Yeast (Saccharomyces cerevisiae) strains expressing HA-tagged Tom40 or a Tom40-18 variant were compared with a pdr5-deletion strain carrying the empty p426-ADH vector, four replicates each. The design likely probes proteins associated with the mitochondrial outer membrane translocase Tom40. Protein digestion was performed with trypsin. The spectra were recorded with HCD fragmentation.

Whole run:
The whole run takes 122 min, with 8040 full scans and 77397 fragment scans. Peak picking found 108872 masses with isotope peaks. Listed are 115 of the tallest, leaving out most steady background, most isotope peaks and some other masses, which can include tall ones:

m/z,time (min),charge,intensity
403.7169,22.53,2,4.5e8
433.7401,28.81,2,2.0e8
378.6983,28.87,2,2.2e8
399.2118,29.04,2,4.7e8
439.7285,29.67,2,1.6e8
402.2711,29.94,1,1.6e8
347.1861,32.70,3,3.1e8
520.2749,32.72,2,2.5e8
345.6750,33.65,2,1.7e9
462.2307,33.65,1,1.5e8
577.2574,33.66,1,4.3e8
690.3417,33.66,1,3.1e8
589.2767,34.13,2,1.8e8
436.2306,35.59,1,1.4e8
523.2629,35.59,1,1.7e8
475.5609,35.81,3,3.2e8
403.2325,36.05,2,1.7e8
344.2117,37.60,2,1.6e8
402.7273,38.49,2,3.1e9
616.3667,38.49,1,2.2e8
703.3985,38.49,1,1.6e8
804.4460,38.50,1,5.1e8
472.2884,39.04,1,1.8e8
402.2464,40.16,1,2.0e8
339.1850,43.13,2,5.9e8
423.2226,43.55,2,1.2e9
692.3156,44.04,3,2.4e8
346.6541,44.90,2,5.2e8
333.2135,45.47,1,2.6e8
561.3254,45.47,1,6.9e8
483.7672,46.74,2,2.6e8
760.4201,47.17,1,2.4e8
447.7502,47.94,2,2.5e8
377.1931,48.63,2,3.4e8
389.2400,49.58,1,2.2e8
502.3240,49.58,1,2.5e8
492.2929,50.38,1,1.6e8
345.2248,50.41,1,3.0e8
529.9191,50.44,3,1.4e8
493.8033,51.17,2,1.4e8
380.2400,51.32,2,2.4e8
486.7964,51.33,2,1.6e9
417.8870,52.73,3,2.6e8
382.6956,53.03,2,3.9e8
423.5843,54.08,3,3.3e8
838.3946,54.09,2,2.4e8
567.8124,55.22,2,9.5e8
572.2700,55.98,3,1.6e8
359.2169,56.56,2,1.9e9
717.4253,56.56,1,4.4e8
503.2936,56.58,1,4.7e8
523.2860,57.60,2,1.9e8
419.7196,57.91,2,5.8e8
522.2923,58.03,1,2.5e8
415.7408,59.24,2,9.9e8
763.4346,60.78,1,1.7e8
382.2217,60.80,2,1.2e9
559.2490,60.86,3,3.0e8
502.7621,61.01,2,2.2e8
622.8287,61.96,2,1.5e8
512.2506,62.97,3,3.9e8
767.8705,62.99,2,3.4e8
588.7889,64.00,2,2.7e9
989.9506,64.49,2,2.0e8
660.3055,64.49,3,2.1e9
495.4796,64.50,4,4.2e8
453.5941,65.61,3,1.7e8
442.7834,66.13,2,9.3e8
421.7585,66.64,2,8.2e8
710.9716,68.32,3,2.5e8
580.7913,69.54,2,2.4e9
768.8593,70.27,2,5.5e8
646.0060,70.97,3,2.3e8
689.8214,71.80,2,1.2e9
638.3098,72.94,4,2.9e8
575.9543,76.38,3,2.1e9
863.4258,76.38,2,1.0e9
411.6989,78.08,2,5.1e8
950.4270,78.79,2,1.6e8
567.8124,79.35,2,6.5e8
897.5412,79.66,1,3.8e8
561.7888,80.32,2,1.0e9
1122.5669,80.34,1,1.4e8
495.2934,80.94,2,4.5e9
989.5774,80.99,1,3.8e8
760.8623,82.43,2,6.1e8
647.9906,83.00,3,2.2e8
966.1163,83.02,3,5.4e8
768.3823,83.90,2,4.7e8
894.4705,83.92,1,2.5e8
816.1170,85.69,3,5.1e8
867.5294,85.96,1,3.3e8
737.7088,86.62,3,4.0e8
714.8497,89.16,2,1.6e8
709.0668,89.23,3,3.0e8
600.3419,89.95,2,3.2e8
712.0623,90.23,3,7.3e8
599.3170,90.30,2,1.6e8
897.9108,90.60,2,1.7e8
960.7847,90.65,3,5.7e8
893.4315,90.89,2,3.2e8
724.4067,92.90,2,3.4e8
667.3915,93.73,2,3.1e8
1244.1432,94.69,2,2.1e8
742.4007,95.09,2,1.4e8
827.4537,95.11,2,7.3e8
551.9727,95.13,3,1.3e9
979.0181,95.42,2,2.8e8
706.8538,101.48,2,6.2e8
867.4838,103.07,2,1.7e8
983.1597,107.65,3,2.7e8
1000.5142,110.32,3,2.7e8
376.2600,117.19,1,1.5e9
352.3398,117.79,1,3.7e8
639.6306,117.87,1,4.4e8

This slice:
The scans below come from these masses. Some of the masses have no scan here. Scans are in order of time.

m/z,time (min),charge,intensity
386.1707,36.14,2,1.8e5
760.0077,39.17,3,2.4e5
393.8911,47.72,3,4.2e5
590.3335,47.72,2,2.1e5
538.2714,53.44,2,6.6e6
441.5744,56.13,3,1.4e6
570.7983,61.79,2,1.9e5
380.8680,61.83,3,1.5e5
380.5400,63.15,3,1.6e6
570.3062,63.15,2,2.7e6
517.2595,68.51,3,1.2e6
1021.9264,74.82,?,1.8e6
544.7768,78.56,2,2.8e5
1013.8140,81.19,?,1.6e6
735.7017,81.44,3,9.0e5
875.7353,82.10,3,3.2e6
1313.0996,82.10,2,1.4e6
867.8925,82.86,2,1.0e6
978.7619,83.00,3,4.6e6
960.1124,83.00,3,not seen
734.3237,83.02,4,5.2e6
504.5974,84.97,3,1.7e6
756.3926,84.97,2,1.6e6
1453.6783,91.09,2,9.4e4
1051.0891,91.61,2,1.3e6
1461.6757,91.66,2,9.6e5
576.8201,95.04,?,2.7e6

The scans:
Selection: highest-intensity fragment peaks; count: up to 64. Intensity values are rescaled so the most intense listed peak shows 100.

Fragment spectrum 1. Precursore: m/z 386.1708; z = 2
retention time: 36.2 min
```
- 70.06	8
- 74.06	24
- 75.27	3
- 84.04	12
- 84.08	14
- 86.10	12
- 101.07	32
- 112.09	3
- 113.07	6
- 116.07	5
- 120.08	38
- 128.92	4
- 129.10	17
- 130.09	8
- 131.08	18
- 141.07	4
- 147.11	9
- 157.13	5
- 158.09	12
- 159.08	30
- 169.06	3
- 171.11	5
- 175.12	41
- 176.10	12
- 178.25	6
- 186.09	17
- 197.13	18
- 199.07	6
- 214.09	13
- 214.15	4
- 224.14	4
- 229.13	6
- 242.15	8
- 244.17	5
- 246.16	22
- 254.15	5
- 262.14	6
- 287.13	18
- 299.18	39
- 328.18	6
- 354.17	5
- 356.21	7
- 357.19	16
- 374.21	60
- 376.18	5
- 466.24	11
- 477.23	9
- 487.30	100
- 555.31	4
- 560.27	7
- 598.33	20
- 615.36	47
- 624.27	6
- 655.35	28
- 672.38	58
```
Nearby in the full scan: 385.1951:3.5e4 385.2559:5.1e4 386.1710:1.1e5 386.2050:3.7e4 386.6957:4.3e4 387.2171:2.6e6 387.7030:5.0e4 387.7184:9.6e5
Assigned peaks: no ion series assigned
Potential peptides: no confident match

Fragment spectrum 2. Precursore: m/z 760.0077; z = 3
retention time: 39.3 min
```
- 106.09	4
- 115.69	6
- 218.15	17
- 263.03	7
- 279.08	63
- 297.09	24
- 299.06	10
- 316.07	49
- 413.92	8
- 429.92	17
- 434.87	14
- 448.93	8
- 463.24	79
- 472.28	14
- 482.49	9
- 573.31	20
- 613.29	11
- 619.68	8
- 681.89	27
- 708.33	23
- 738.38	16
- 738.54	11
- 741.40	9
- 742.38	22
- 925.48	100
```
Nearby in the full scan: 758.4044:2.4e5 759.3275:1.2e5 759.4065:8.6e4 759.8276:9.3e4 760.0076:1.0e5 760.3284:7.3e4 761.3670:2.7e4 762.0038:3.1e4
Assigned peaks: no ion series assigned
Potential peptides: unknown

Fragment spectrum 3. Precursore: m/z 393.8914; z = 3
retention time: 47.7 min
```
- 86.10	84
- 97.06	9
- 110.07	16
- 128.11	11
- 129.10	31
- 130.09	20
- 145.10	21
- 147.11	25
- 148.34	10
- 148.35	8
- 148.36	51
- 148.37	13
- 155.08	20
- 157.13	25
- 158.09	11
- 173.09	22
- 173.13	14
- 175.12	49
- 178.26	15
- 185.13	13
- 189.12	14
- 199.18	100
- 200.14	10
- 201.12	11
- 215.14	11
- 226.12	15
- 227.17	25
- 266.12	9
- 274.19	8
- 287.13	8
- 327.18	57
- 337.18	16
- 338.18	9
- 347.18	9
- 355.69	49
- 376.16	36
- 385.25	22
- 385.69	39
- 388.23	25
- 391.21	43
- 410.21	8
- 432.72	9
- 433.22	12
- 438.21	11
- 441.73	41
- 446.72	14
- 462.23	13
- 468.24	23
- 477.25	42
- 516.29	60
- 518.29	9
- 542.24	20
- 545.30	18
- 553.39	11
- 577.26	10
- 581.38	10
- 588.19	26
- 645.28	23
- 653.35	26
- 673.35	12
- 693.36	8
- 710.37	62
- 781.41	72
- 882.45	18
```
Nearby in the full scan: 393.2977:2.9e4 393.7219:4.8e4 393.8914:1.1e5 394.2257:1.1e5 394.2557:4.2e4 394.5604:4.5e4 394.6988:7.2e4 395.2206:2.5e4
Assigned peaks: 86.10 (immonium L/I), 110.07 (immonium H), 145.10 (AT-CO internal), 155.08 (AT-H2O internal), 157.13 (LA-CO internal), 158.09 (y1-NH3+), 173.09 (AT internal), 175.12 (y1+), 185.13 (LA internal), 199.18 (a2+), 227.17 (b2+), 266.12 (HQ internal), 274.19 (y2+), 327.18 (y5++), 347.18 (y6-NH3++), 355.69 (y6++), 388.23 (y3+), 391.21 (y7++), 432.72 (y8-H2O++), 433.22 (y8-NH3++), 441.73 (y8++), 468.24 (y9-H2O++), 477.25 (y9++), 516.29 (y4+), 653.35 (y5+), 710.37 (y6+), 781.41 (y7+), 882.45 (y8+)
Potential peptides:
- LLATAGHQNVR (prob. 99%)

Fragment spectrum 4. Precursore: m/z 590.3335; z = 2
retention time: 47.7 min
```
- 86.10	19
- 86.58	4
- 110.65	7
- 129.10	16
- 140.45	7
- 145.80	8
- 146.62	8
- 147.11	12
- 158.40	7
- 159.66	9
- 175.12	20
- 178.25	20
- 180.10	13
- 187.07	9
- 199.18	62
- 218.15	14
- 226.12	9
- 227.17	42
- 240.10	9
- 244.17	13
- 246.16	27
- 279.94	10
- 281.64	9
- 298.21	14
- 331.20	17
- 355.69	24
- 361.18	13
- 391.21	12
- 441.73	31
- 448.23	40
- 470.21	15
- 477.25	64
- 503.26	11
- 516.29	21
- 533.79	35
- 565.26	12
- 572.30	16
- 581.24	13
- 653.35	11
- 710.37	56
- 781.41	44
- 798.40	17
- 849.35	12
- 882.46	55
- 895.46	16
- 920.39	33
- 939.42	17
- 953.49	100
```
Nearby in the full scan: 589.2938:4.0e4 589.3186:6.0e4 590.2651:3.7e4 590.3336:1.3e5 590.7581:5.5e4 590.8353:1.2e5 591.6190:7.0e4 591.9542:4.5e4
Same neutral mass as scan 3, in a different charge state and at about the same time. Shared peaks include that scan's y5+, y6+, y6++, y7+, y7++, y8+, y8++ and y9++.
Assigned peaks: 86.10 (immonium L/I), 175.12 (y1+), 199.18 (a2+), 227.17 (b2+), 298.21 (b3+), 355.69 (y6++), 391.21 (y7++), 441.73 (y8++), 477.25 (y9++), 516.29 (y4+), 533.79 (y10++), 653.35 (y5+), 710.37 (y6+), 781.41 (y7+), 882.46 (y8+), 953.49 (y9+)
Potential peptides:
- LLATAGHQNVR (prob. 99%)

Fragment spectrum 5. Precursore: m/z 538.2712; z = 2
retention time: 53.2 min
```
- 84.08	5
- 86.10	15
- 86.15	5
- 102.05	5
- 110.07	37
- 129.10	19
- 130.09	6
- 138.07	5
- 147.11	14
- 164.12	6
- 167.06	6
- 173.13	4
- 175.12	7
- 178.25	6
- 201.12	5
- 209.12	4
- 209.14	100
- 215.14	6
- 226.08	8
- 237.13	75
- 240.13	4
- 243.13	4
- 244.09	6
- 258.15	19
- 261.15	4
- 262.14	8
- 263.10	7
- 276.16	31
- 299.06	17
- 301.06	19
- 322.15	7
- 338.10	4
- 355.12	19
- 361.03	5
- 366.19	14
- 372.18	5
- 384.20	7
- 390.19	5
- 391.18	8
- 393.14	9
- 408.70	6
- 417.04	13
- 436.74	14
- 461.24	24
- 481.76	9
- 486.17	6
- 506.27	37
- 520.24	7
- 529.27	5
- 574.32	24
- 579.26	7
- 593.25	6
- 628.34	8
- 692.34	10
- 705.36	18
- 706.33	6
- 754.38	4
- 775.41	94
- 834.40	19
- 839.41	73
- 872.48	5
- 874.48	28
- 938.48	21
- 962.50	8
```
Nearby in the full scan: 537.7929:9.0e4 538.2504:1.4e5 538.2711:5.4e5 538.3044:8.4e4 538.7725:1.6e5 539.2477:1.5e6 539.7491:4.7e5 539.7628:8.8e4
Assigned peaks: 86.10 (immonium L/I), 102.05 (immonium E), 110.07 (immonium H), 175.12 (y1+), 209.14 (a2+), 237.13 (b2+), 322.15 (y2+), 366.19 (b3-H2O+), 384.20 (b3+), 506.27 (prec-CH4SO++), 579.26 (y4+), 628.34 (y5-CH4SO+), 692.34 (y5+), 754.38 (b6+), 775.41 (y6-CH4SO+), 839.41 (y6+), 874.48 (y7-CH4SO+), 938.48 (y7+)
Potential peptides:
- HVFIQEM[Oxidation]R (prob. 99%)

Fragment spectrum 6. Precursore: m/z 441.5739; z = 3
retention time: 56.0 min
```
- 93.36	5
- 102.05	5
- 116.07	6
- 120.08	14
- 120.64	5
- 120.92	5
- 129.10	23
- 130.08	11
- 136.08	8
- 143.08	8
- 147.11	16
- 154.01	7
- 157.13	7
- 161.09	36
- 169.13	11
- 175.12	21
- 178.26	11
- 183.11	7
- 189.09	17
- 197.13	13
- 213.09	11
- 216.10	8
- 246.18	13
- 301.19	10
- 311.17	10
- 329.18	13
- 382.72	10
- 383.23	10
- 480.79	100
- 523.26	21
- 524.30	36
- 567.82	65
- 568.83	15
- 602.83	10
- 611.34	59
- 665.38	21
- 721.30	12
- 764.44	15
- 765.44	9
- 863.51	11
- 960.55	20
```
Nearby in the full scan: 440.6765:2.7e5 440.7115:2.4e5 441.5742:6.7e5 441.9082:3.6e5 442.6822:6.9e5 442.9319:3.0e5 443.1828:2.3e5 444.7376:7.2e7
Assigned peaks: 120.08 (immonium F), 161.09 (a2+), 169.13 (PV-CO internal), 175.12 (y1+), 189.09 (b2+), 197.13 (PV internal), 382.72 (y6++), 383.23 (SPVV internal), 480.79 (y8++), 523.26 (y4+), 524.30 (y9++), 567.82 (y10++), 602.83 (y11-NH3++), 611.34 (y11++), 665.38 (y5+), 764.44 (y6+), 863.51 (y7+)
Potential peptides:
- TSSSPVVK[Methyl]SFNR (prob. 90%)

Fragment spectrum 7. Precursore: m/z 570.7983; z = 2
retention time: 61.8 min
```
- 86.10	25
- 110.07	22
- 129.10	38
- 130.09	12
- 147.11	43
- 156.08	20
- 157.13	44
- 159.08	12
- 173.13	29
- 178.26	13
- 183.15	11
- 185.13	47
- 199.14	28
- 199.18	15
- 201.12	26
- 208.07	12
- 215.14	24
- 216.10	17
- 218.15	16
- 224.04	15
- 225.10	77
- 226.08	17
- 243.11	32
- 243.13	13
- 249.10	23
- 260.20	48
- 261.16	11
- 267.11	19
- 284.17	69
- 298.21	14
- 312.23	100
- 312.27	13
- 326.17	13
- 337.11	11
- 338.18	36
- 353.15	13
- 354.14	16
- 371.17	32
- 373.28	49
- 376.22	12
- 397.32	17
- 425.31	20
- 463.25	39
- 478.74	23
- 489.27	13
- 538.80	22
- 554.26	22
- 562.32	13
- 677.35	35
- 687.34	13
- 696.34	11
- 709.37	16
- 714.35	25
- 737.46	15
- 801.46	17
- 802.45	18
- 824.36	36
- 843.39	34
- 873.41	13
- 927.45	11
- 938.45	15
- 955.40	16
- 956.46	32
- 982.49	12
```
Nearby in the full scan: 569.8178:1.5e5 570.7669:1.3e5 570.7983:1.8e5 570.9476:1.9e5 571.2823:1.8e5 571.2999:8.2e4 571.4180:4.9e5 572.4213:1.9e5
Assigned peaks: 86.10 (immonium L/I), 110.07 (immonium H), 129.10 (y1-H2O+), 130.09 (y1-NH3+), 147.11 (y1+), 157.13 (a2+), 185.13 (b2+), 284.17 (y2+), 298.21 (b3+), 478.74 (y8++), 696.34 (y6-H2O+), 714.35 (y6+), 843.39 (y7+), 938.45 (y8-H2O+), 956.46 (y8+)
Potential peptides:
- ALLESVEN[Deamidated]HK (prob. 95%)

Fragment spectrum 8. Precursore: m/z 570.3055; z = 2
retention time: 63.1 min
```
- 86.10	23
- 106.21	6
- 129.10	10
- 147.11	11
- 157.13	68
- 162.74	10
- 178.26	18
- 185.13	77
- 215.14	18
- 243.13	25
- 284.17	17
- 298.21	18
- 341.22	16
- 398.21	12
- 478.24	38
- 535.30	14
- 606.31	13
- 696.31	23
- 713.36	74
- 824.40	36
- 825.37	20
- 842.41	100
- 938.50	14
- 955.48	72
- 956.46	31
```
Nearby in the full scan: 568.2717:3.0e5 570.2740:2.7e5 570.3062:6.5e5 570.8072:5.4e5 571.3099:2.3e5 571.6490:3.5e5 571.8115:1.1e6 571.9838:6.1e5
Relative to scan 7, this peptide measures about 0.99 Da lighter. The peaks in common include scan 7's b2+, b3+, y1+ and y2+. Moved by the same mass, divided by the ion's charge: that scan's y6+ to 713.36, y7+ to 842.41, y8+ to 955.48, y8++ to 478.24.
Assigned peaks: 86.10 (immonium L/I), 129.10 (y1-H2O+), 147.11 (y1+), 157.13 (a2+), 185.13 (b2+), 215.14 (LE-CO internal), 243.13 (LE internal), 284.17 (y2+), 298.21 (b3+), 398.21 (y3+), 478.24 (y8++), 713.36 (y6+), 824.40 (y7-H2O+), 825.37 (y7-NH3+), 842.41 (y7+), 955.48 (y8+)
Potential peptides:
- ALLESVENHK (prob. 99%)

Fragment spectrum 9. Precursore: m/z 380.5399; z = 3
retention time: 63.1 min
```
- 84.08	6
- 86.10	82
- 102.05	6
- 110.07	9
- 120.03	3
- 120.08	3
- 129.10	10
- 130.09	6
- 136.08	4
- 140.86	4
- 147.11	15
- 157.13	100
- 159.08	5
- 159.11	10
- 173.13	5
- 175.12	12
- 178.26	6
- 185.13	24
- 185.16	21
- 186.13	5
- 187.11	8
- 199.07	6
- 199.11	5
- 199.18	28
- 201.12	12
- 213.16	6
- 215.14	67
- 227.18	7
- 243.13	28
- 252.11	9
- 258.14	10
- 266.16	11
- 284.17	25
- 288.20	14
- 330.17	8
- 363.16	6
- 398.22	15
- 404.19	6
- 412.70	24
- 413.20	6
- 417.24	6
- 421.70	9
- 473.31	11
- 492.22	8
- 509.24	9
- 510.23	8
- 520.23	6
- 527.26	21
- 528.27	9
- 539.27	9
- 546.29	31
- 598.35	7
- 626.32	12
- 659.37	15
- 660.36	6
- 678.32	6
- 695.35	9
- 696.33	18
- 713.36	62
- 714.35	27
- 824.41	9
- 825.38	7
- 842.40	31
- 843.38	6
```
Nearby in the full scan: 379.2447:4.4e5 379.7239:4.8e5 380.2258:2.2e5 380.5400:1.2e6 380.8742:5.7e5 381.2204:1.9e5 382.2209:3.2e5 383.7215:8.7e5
Same neutral mass as scan 8, at another charge and at about the same time. Shared peaks include scan 8's b2+, y1+, y2+, y3+, y6+ and y7+.
Assigned peaks: 84.08 (immonium K-NH3), 86.10 (immonium L/I), 102.05 (immonium E), 110.07 (immonium H), 129.10 (y1-H2O+), 130.09 (y1-NH3+), 147.11 (y1+), 157.13 (a2+), 159.11 (SV-CO internal), 185.13 (b2+), 187.11 (SV internal), 199.18 (LL-CO internal), 215.14 (LE-CO internal), 227.18 (LL internal), 243.13 (LE internal), 266.16 (y2-H2O+), 284.17 (y2+), 330.17 (LES internal), 398.22 (y3+), 412.70 (y7-H2O++), 413.20 (y7-NH3++), 421.70 (y7++), 509.24 (y4-H2O+), 510.23 (y4-NH3+), 527.26 (y4+), 626.32 (y5+), 695.35 (y6-H2O+), 696.33 (y6-NH3+), 713.36 (y6+), 824.41 (y7-H2O+), 825.38 (y7-NH3+), 842.40 (y7+)
Potential peptides:
- ALLESVENHK (prob. 99%)

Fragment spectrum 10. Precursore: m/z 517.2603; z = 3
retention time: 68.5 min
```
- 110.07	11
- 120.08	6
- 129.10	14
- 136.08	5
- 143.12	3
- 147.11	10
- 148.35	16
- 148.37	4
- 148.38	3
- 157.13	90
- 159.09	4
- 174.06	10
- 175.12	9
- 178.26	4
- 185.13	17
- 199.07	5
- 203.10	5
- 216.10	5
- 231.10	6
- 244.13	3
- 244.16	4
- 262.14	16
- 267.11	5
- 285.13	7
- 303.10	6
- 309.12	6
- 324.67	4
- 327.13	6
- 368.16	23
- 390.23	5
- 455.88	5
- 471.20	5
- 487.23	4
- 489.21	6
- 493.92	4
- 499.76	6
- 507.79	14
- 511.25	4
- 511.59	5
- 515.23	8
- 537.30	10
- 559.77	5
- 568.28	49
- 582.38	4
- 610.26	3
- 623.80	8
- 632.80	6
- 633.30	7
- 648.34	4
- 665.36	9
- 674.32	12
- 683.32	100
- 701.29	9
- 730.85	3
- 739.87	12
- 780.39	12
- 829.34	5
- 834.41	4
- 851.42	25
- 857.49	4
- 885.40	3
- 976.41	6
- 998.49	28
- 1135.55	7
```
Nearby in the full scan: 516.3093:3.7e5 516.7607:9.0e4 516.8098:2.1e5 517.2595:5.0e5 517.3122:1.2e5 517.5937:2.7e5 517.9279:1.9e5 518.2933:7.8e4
Assigned peaks: 110.07 (immonium H), 120.08 (immonium F), 129.10 (y1-H2O+), 147.11 (y1+), 157.13 (a2+), 185.13 (b2+), 203.10 (TE-CO internal), 231.10 (TE internal), 244.13 (y2-H2O+), 262.14 (y2+), 267.11 (EH internal), 285.13 (HF internal), 324.67 (y5-NH3++), 368.16 (TEH internal), 390.23 (y3+), 455.88 (y11+++), 471.20 (HFAD internal), 511.25 (prec-H2O+++), 511.59 (prec-H2O+++ iso1), 515.23 (TEHF internal), 537.30 (y4+), 559.77 (y9-NH3++), 568.28 (y9++), 623.80 (y10-H2O++), 632.80 (y10++), 633.30 (y10++ iso1), 648.34 (y5-NH3+), 665.36 (y5+), 674.32 (y11-H2O++), 683.32 (y11++), 739.87 (y12++), 780.39 (y6+), 834.41 (y7-NH3+), 851.42 (y7+), 885.40 (b8+), 998.49 (y8+), 1135.55 (y9+)
Potential peptides:
- AITEHFADQFKDK (prob. 99%)

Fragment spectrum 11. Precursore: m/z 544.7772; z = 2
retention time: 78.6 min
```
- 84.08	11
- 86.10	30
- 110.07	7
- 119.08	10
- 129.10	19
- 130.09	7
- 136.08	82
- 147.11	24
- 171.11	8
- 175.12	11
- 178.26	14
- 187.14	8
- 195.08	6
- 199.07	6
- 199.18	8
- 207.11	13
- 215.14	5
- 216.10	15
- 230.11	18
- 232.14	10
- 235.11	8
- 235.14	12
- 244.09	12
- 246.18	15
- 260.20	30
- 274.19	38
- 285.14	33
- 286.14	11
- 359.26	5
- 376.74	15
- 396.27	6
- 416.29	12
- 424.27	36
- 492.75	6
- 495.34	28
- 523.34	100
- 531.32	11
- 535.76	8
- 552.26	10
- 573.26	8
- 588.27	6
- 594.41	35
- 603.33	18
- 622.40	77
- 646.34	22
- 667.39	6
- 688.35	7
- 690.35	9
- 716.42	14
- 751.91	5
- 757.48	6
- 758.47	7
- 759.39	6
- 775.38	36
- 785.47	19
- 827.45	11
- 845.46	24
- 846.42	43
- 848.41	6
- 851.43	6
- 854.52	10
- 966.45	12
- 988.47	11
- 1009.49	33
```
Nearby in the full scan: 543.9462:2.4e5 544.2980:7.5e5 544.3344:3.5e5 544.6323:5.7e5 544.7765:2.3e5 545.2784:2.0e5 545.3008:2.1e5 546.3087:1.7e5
Assigned peaks: 84.08 (immonium K-NH3), 86.10 (immonium L/I), 129.10 (y1-H2O+), 130.09 (y1-NH3+), 147.11 (y1+), 216.10 (a2+), 244.09 (b2+), 260.20 (y2+), 359.26 (y3+), 603.33 (y5+), 716.42 (y6+), 827.45 (y7-H2O+), 845.46 (y7+)
Potential peptides:
- NEEIEDVLK (prob. 99%)

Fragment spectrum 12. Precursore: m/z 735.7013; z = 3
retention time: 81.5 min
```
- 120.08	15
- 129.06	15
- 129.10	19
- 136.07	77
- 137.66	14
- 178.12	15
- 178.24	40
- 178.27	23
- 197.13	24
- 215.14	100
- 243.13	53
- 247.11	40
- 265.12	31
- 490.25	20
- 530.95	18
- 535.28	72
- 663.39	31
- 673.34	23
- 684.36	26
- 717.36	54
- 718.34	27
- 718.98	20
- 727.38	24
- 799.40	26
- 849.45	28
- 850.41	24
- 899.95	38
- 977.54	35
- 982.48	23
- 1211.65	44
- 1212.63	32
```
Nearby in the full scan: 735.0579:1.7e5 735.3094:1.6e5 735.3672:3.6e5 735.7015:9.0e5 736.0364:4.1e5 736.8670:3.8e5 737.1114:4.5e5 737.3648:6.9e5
Assigned peaks: 120.08 (immonium F), 129.10 (y1-H2O+), 136.07 (immonium Y), 215.14 (a2+), 243.13 (b2+), 247.11 (YT-H2O internal), 265.12 (YT internal), 535.28 (y5+), 663.39 (y6+), 684.36 (y13++), 899.95 (y17++), 977.54 (y9+), 1211.65 (y11+)
Potential peptides:
- EIYTTNDGVSFSQVKPSFGK selected as M+1 (prob. 90%)

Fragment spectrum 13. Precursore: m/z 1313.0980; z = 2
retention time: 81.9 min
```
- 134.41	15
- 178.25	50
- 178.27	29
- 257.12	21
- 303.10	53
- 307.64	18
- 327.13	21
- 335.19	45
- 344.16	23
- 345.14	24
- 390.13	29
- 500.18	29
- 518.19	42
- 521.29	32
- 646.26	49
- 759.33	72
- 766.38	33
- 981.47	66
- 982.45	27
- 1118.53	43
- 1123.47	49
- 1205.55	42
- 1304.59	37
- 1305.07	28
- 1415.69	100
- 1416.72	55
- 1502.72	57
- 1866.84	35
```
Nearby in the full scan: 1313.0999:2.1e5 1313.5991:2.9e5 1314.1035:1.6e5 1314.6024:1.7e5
Assigned peaks: 257.12 (QQ internal), 303.10 (b2+), 335.19 (y3+), 344.16 (SQQ internal), 390.13 (b3+), 500.18 (b4-H2O+), 518.19 (b4+), 521.29 (y5+), 646.26 (b5+), 759.33 (b6+), 766.38 (y7+), 981.47 (y10+), 1118.53 (y11+), 1123.47 (b9+), 1205.55 (y12+), 1304.59 (prec-NH3++), 1415.69 (y14+), 1502.72 (y15+), 1866.84 (y18+)
Potential peptides:
- [+42.0106]-MESQQLSNYSPISHGSAC[+71.0371]ASVTSK (prob. 90%)

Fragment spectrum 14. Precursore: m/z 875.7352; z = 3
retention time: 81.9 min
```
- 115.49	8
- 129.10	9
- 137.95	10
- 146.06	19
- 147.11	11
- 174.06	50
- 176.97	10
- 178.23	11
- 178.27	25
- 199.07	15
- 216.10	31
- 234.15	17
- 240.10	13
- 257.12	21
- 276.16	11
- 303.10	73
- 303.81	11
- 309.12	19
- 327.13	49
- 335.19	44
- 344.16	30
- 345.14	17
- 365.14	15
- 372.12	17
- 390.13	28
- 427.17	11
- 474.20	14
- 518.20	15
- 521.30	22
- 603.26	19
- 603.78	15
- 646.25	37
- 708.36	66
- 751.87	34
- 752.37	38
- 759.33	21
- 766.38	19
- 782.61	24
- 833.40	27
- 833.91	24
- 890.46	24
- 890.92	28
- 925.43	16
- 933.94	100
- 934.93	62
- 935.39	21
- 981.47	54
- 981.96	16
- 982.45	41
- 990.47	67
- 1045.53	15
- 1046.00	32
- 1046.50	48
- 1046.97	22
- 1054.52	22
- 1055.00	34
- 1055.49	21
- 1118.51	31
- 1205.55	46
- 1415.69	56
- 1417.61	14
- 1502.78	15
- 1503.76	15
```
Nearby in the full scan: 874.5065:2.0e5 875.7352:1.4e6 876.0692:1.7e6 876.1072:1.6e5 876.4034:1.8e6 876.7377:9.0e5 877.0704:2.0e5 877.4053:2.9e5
The same neutral mass as scan 13, in a different charge state and at about the same time. The peaks in common include that scan's b5+, b6+, y3+, y7+, y10+, y11+, y12+ and y14+.
Assigned peaks: 129.10 (y1-H2O+), 146.06 (a1+), 147.11 (y1+), 174.06 (b1+), 234.15 (y2+), 257.12 (QQ internal), 303.10 (b2+), 327.13 (ESQ-H2O internal), 335.19 (y3+), 344.16 (SQQ internal), 345.14 (ESQ internal), 365.14 (SNY internal), 372.12 (b3-H2O+), 390.13 (b3+), 518.20 (b4+), 646.25 (b5+), 708.36 (y14++), 751.87 (y15++), 752.37 (y15++ iso1), 759.33 (b6+), 766.38 (y7+), 833.40 (y16++), 925.43 (y18-NH3++), 933.94 (y18++), 981.47 (y10+), 981.96 (y19-NH3++), 990.47 (y19++), 1046.00 (y20-NH3++), 1046.50 (y20-NH3++ iso1), 1054.52 (y20++), 1118.51 (y11+), 1205.55 (y12+), 1415.69 (y14+)
Potential peptides:
- [+42.0106]-MESQQLSNYSPISHGSAC[+71.0371]ASVTSK (prob. 90%)

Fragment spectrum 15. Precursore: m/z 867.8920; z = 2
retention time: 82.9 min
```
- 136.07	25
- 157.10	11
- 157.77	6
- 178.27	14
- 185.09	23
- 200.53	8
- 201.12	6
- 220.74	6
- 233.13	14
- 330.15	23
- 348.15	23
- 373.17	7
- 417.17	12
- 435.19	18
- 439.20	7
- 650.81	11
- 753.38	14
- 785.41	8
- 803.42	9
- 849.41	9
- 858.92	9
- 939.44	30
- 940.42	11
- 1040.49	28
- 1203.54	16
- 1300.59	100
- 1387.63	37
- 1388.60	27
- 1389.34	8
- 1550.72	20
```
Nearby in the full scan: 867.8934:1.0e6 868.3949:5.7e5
Assigned peaks: 136.07 (immonium Y), 157.10 (a2+), 185.09 (b2+), 330.15 (b3-H2O+), 348.15 (b3+), 417.17 (b4-H2O+), 435.19 (b4+), 650.81 (y11++), 753.38 (y6+), 939.44 (y8+), 1040.49 (y9+), 1203.54 (y10+), 1300.59 (y11+), 1387.63 (y12+), 1550.72 (y13+)
Potential peptides:
- SPYSPYTGEGMLYNR (prob. 99%)

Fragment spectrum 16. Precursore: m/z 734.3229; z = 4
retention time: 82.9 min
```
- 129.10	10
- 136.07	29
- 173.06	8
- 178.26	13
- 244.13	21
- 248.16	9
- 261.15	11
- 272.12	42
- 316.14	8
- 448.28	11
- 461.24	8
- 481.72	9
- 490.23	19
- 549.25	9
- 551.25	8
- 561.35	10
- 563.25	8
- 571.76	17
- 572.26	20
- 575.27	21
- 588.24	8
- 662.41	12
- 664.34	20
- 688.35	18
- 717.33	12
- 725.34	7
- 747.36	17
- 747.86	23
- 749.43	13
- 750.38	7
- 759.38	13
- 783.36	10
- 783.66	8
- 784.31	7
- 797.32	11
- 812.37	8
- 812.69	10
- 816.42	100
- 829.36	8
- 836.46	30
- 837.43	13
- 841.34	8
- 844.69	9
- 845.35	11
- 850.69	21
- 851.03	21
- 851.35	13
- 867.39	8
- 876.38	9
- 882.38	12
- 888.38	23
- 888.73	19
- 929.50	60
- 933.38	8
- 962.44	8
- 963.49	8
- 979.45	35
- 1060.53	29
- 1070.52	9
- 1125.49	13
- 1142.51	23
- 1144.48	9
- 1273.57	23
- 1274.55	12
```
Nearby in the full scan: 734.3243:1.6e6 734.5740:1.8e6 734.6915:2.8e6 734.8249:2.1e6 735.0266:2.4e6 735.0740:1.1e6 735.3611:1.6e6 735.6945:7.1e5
Assigned peaks: 129.10 (y1-H2O+), 136.07 (immonium Y), 173.06 (b2+), 244.13 (a3+), 248.16 (y2+), 272.12 (b3+), 448.28 (y4+), 561.35 (y5+), 662.41 (y6+), 749.43 (y7+), 836.46 (y8+), 850.69 (y23+++), 888.38 (y24+++), 1070.52 (y10+)
Potential peptides:
- DGVLDSVTDQDSKDSTYSM[Oxidation]SSTLSLTK, carrying a calcium ion in place of two protons (+37.947 Da) at an undetermined site (prob. 40%)

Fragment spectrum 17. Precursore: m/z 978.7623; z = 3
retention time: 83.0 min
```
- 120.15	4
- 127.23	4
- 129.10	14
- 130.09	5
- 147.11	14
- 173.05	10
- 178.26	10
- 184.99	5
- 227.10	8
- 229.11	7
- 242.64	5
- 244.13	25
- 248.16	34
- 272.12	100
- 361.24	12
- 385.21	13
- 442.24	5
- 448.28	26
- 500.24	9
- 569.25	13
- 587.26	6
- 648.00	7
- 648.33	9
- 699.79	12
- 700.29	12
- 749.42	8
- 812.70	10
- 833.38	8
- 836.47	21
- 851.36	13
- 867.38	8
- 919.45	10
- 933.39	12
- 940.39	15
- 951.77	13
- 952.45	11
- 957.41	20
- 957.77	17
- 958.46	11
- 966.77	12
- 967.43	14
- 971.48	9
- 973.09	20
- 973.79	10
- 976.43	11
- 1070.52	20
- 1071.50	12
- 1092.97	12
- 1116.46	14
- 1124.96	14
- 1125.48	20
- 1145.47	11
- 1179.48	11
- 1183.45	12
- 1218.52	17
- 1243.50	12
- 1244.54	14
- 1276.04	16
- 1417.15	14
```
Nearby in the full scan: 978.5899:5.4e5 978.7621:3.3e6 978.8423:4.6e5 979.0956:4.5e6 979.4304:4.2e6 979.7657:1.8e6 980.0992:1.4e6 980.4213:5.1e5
Assigned peaks: 129.10 (y1-H2O+), 130.09 (y1-NH3+), 147.11 (y1+), 173.05 (b2+), 244.13 (a3+), 248.16 (y2+), 272.12 (b3+), 361.24 (y3+), 385.21 (b4+), 448.28 (y4+), 500.24 (b5+), 569.25 (b6-H2O+), 587.26 (b6+), 699.79 (b13++), 700.29 (b13++ iso1), 836.47 (y8+), 851.36 (b16++), 973.09 (prec-NH3+++), 1070.52 (y10+), 1092.97 (y20-CH4SO++), 1116.46 (y20-NH3++), 1124.96 (y20++), 1183.45 (b11+)
Potential peptides:
- DGVLDSVTDQDSKDSTYSM[Oxidation]SSTLSLTK + a calcium ion in place of two protons (+37.947 Da) (site open) (prob. 90%)

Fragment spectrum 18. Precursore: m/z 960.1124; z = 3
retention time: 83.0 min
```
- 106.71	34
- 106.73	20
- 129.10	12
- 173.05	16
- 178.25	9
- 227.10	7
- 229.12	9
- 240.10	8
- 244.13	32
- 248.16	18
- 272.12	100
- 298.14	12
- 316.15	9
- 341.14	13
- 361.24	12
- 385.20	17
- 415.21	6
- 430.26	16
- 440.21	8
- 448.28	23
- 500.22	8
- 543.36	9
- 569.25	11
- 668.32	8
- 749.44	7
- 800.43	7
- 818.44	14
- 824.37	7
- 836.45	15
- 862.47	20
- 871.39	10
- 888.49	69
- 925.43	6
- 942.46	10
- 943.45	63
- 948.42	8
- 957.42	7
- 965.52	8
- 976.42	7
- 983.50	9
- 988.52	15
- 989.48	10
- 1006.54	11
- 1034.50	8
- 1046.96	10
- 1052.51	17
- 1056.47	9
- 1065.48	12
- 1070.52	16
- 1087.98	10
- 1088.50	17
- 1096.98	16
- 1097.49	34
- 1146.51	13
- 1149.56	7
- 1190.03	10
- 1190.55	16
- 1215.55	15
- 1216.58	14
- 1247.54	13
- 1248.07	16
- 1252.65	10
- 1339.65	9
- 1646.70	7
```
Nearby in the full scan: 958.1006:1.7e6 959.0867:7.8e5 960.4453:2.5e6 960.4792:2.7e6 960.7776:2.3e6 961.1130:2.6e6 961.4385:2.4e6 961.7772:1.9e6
Assigned peaks: no ion series assigned
Potential peptides: no confident match

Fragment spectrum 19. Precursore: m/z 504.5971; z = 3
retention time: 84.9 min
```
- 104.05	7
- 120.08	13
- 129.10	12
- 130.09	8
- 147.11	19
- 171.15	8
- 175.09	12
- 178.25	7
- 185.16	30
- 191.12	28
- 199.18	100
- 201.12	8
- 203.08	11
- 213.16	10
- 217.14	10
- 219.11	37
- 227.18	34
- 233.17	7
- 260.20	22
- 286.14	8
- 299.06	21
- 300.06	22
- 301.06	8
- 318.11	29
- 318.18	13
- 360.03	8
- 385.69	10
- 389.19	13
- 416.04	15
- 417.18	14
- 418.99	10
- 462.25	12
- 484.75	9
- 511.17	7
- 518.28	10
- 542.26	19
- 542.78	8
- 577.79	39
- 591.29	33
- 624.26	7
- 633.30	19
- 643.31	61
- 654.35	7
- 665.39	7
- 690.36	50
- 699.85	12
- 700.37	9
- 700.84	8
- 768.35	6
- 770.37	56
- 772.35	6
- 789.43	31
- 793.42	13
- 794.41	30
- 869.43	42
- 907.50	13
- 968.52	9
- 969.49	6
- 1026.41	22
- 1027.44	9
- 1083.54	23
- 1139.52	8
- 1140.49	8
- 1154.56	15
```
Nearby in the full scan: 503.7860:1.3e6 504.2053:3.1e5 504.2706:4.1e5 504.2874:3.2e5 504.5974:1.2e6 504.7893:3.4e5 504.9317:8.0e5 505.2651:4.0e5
Assigned peaks: 104.05 (immonium M), 129.10 (y1-H2O+), 130.09 (y1-NH3+), 147.11 (y1+), 175.09 (MA-CO internal), 199.18 (a2+), 203.08 (MA internal), 227.18 (b2+), 260.20 (y2+), 286.14 (ADV internal), 318.11 (MAD internal), 385.69 (y6++), 417.18 (MADV internal), 484.75 (y8++), 518.28 (y4+), 542.26 (y9++), 577.79 (y10++), 633.30 (y5+), 643.31 (y11++), 699.85 (y12++), 770.37 (y6+), 869.43 (y7+), 968.52 (y8+), 1083.54 (y9+), 1154.56 (y10+)
Potential peptides:
- LLMADVVHDEELK (prob. 99%)

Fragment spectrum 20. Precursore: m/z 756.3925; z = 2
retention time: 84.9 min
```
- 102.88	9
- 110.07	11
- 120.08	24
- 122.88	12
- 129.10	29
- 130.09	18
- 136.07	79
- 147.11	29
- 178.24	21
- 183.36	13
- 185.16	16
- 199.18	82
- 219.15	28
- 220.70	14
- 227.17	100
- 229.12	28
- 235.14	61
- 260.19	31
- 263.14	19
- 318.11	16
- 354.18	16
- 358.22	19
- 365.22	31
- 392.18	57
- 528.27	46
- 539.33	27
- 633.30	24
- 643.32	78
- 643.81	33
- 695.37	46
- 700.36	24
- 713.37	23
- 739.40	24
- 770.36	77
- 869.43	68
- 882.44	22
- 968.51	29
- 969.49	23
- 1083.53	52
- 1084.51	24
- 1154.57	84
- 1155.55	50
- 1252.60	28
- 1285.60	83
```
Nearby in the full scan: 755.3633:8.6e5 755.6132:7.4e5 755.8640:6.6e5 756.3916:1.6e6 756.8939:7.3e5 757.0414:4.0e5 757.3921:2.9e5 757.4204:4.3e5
Same neutral mass as scan 19, in a different charge state and at about the same time. The peaks in common include scan 19's y1+, y2+, y6+, y7+, y8+, y9+, y10+ and y11++.
Assigned peaks: 110.07 (immonium H), 129.10 (y1-H2O+), 130.09 (y1-NH3+), 147.11 (y1+), 199.18 (a2+), 227.17 (b2+), 260.19 (y2+), 358.22 (b3+), 643.32 (y11++), 770.36 (y6+), 869.43 (y7+), 968.51 (y8+), 1083.53 (y9+), 1154.57 (y10+), 1252.60 (b11+), 1285.60 (y11+)
Potential peptides:
- LLMADVVHDEELK (prob. 99%)

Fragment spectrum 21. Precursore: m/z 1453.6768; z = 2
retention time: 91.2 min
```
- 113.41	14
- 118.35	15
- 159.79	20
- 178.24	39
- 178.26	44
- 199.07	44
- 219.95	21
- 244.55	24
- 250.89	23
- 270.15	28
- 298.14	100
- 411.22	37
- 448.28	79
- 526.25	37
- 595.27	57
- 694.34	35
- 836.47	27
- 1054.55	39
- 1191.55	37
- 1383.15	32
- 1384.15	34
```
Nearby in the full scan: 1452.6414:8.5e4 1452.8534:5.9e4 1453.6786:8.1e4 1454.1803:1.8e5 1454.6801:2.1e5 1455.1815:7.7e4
Assigned peaks: 199.07 (b2+), 270.15 (a3+), 298.14 (b3+), 411.22 (b4+), 448.28 (y4+), 526.25 (b5+), 595.27 (b6-H2O+), 694.34 (b7-H2O+), 836.47 (y8+), 1054.55 (y10+), 1383.15 (y26++)
Potential peptides:
- [Delta:H(2)C(2)]-DGVLDSVTDQDSKDSTYSMSSTLSLTK (prob. 40%)

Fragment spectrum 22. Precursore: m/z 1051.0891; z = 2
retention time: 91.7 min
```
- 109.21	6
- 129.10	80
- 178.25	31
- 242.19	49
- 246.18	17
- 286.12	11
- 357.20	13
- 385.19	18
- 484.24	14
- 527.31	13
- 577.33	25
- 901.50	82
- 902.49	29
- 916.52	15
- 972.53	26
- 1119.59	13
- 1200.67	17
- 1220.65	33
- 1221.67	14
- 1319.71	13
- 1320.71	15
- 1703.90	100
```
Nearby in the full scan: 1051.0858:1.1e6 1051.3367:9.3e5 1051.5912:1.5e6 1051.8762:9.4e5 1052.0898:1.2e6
Assigned peaks: 129.10 (a2+), 242.19 (a3+), 246.18 (y2+), 385.19 (PGMV internal), 577.33 (y5+), 901.50 (y9+), 916.52 (y18++), 972.53 (y10+), 1119.59 (y11+), 1200.67 (b12+), 1220.65 (y12+), 1319.71 (y13+), 1320.71 (y13+ iso1), 1703.90 (y17+)
Potential peptides:
- GVIKPGMVVTFAPAGVTTEVK (prob. 90%)

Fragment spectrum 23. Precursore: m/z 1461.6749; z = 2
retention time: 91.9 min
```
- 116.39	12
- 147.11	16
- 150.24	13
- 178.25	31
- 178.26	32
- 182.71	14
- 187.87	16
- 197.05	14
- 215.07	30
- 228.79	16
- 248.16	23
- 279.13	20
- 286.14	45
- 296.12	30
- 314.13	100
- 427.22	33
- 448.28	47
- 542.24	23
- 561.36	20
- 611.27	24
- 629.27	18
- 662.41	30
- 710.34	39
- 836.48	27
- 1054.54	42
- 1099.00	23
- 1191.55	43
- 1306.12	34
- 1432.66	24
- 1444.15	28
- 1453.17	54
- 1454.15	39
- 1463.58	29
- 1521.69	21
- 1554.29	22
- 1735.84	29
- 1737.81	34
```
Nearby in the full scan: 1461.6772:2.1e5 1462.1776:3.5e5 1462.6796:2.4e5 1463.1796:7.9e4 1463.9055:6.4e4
Relative to scan 17, the neutral mass is about 11.93 Da lighter. Shared peaks include scan 17's y1+, y2+, y4+ and y8+.
Assigned peaks: 147.11 (y1+), 215.07 (b2+), 248.16 (y2+), 286.14 (a3+), 296.12 (b3-H2O+), 314.13 (b3+), 427.22 (b4+), 448.28 (y4+), 542.24 (b5+), 561.36 (y5+), 611.27 (b6-H2O+), 629.27 (b6+), 662.41 (y6+), 710.34 (b7-H2O+), 836.48 (y8+), 1054.54 (y10+), 1453.17 (prec-NH3++), 1735.84 (y16+)
Potential peptides:
- [Acetyl]-DGVLDSVTDQDSKDSTYSMSSTLSLTK (prob. 90%)

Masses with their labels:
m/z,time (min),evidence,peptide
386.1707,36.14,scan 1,unlabelled
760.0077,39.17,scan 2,unlabelled
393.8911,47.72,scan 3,LLATAGHQNVR
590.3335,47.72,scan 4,LLATAGHQNVR
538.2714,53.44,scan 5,HVFIQEM[Oxidation]R
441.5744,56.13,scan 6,TSSSPVVK[Methyl]SFNR
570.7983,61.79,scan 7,ALLESVEN[Deamidated]HK
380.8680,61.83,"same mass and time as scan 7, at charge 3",ALLESVEN[Deamidated]HK
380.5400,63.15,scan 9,ALLESVENHK
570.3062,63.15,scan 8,ALLESVENHK
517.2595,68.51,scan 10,AITEHFADQFKDK
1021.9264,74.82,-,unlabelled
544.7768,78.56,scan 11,NEEIEDVLK
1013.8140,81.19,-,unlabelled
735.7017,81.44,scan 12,EIYTTNDGVSFSQVKPSFGK selected as M+1
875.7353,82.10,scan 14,[+42.0106]-MESQQLSNYSPISHGSAC[+71.0371]ASVTSK
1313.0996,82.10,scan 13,[+42.0106]-MESQQLSNYSPISHGSAC[+71.0371]ASVTSK
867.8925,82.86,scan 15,SPYSPYTGEGMLYNR
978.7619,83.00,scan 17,DGVLDSVTDQDSKDSTYSM[Oxidation]SSTLSLTK with a calcium ion in place of two protons (+37.947 Da) (unlocalised)
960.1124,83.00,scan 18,unlabelled
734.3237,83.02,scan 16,DGVLDSVTDQDSKDSTYSM[Oxidation]SSTLSLTK + a calcium ion in place of two protons (+37.947 Da) (site open) (only a guess)
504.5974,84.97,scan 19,LLMADVVHDEELK
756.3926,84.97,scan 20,LLMADVVHDEELK
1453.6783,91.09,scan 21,[Delta:H(2)C(2)]-DGVLDSVTDQDSKDSTYSMSSTLSLTK (only a guess)
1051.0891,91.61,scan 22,GVIKPGMVVTFAPAGVTTEVK
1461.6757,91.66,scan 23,[Acetyl]-DGVLDSVTDQDSKDSTYSMSSTLSLTK
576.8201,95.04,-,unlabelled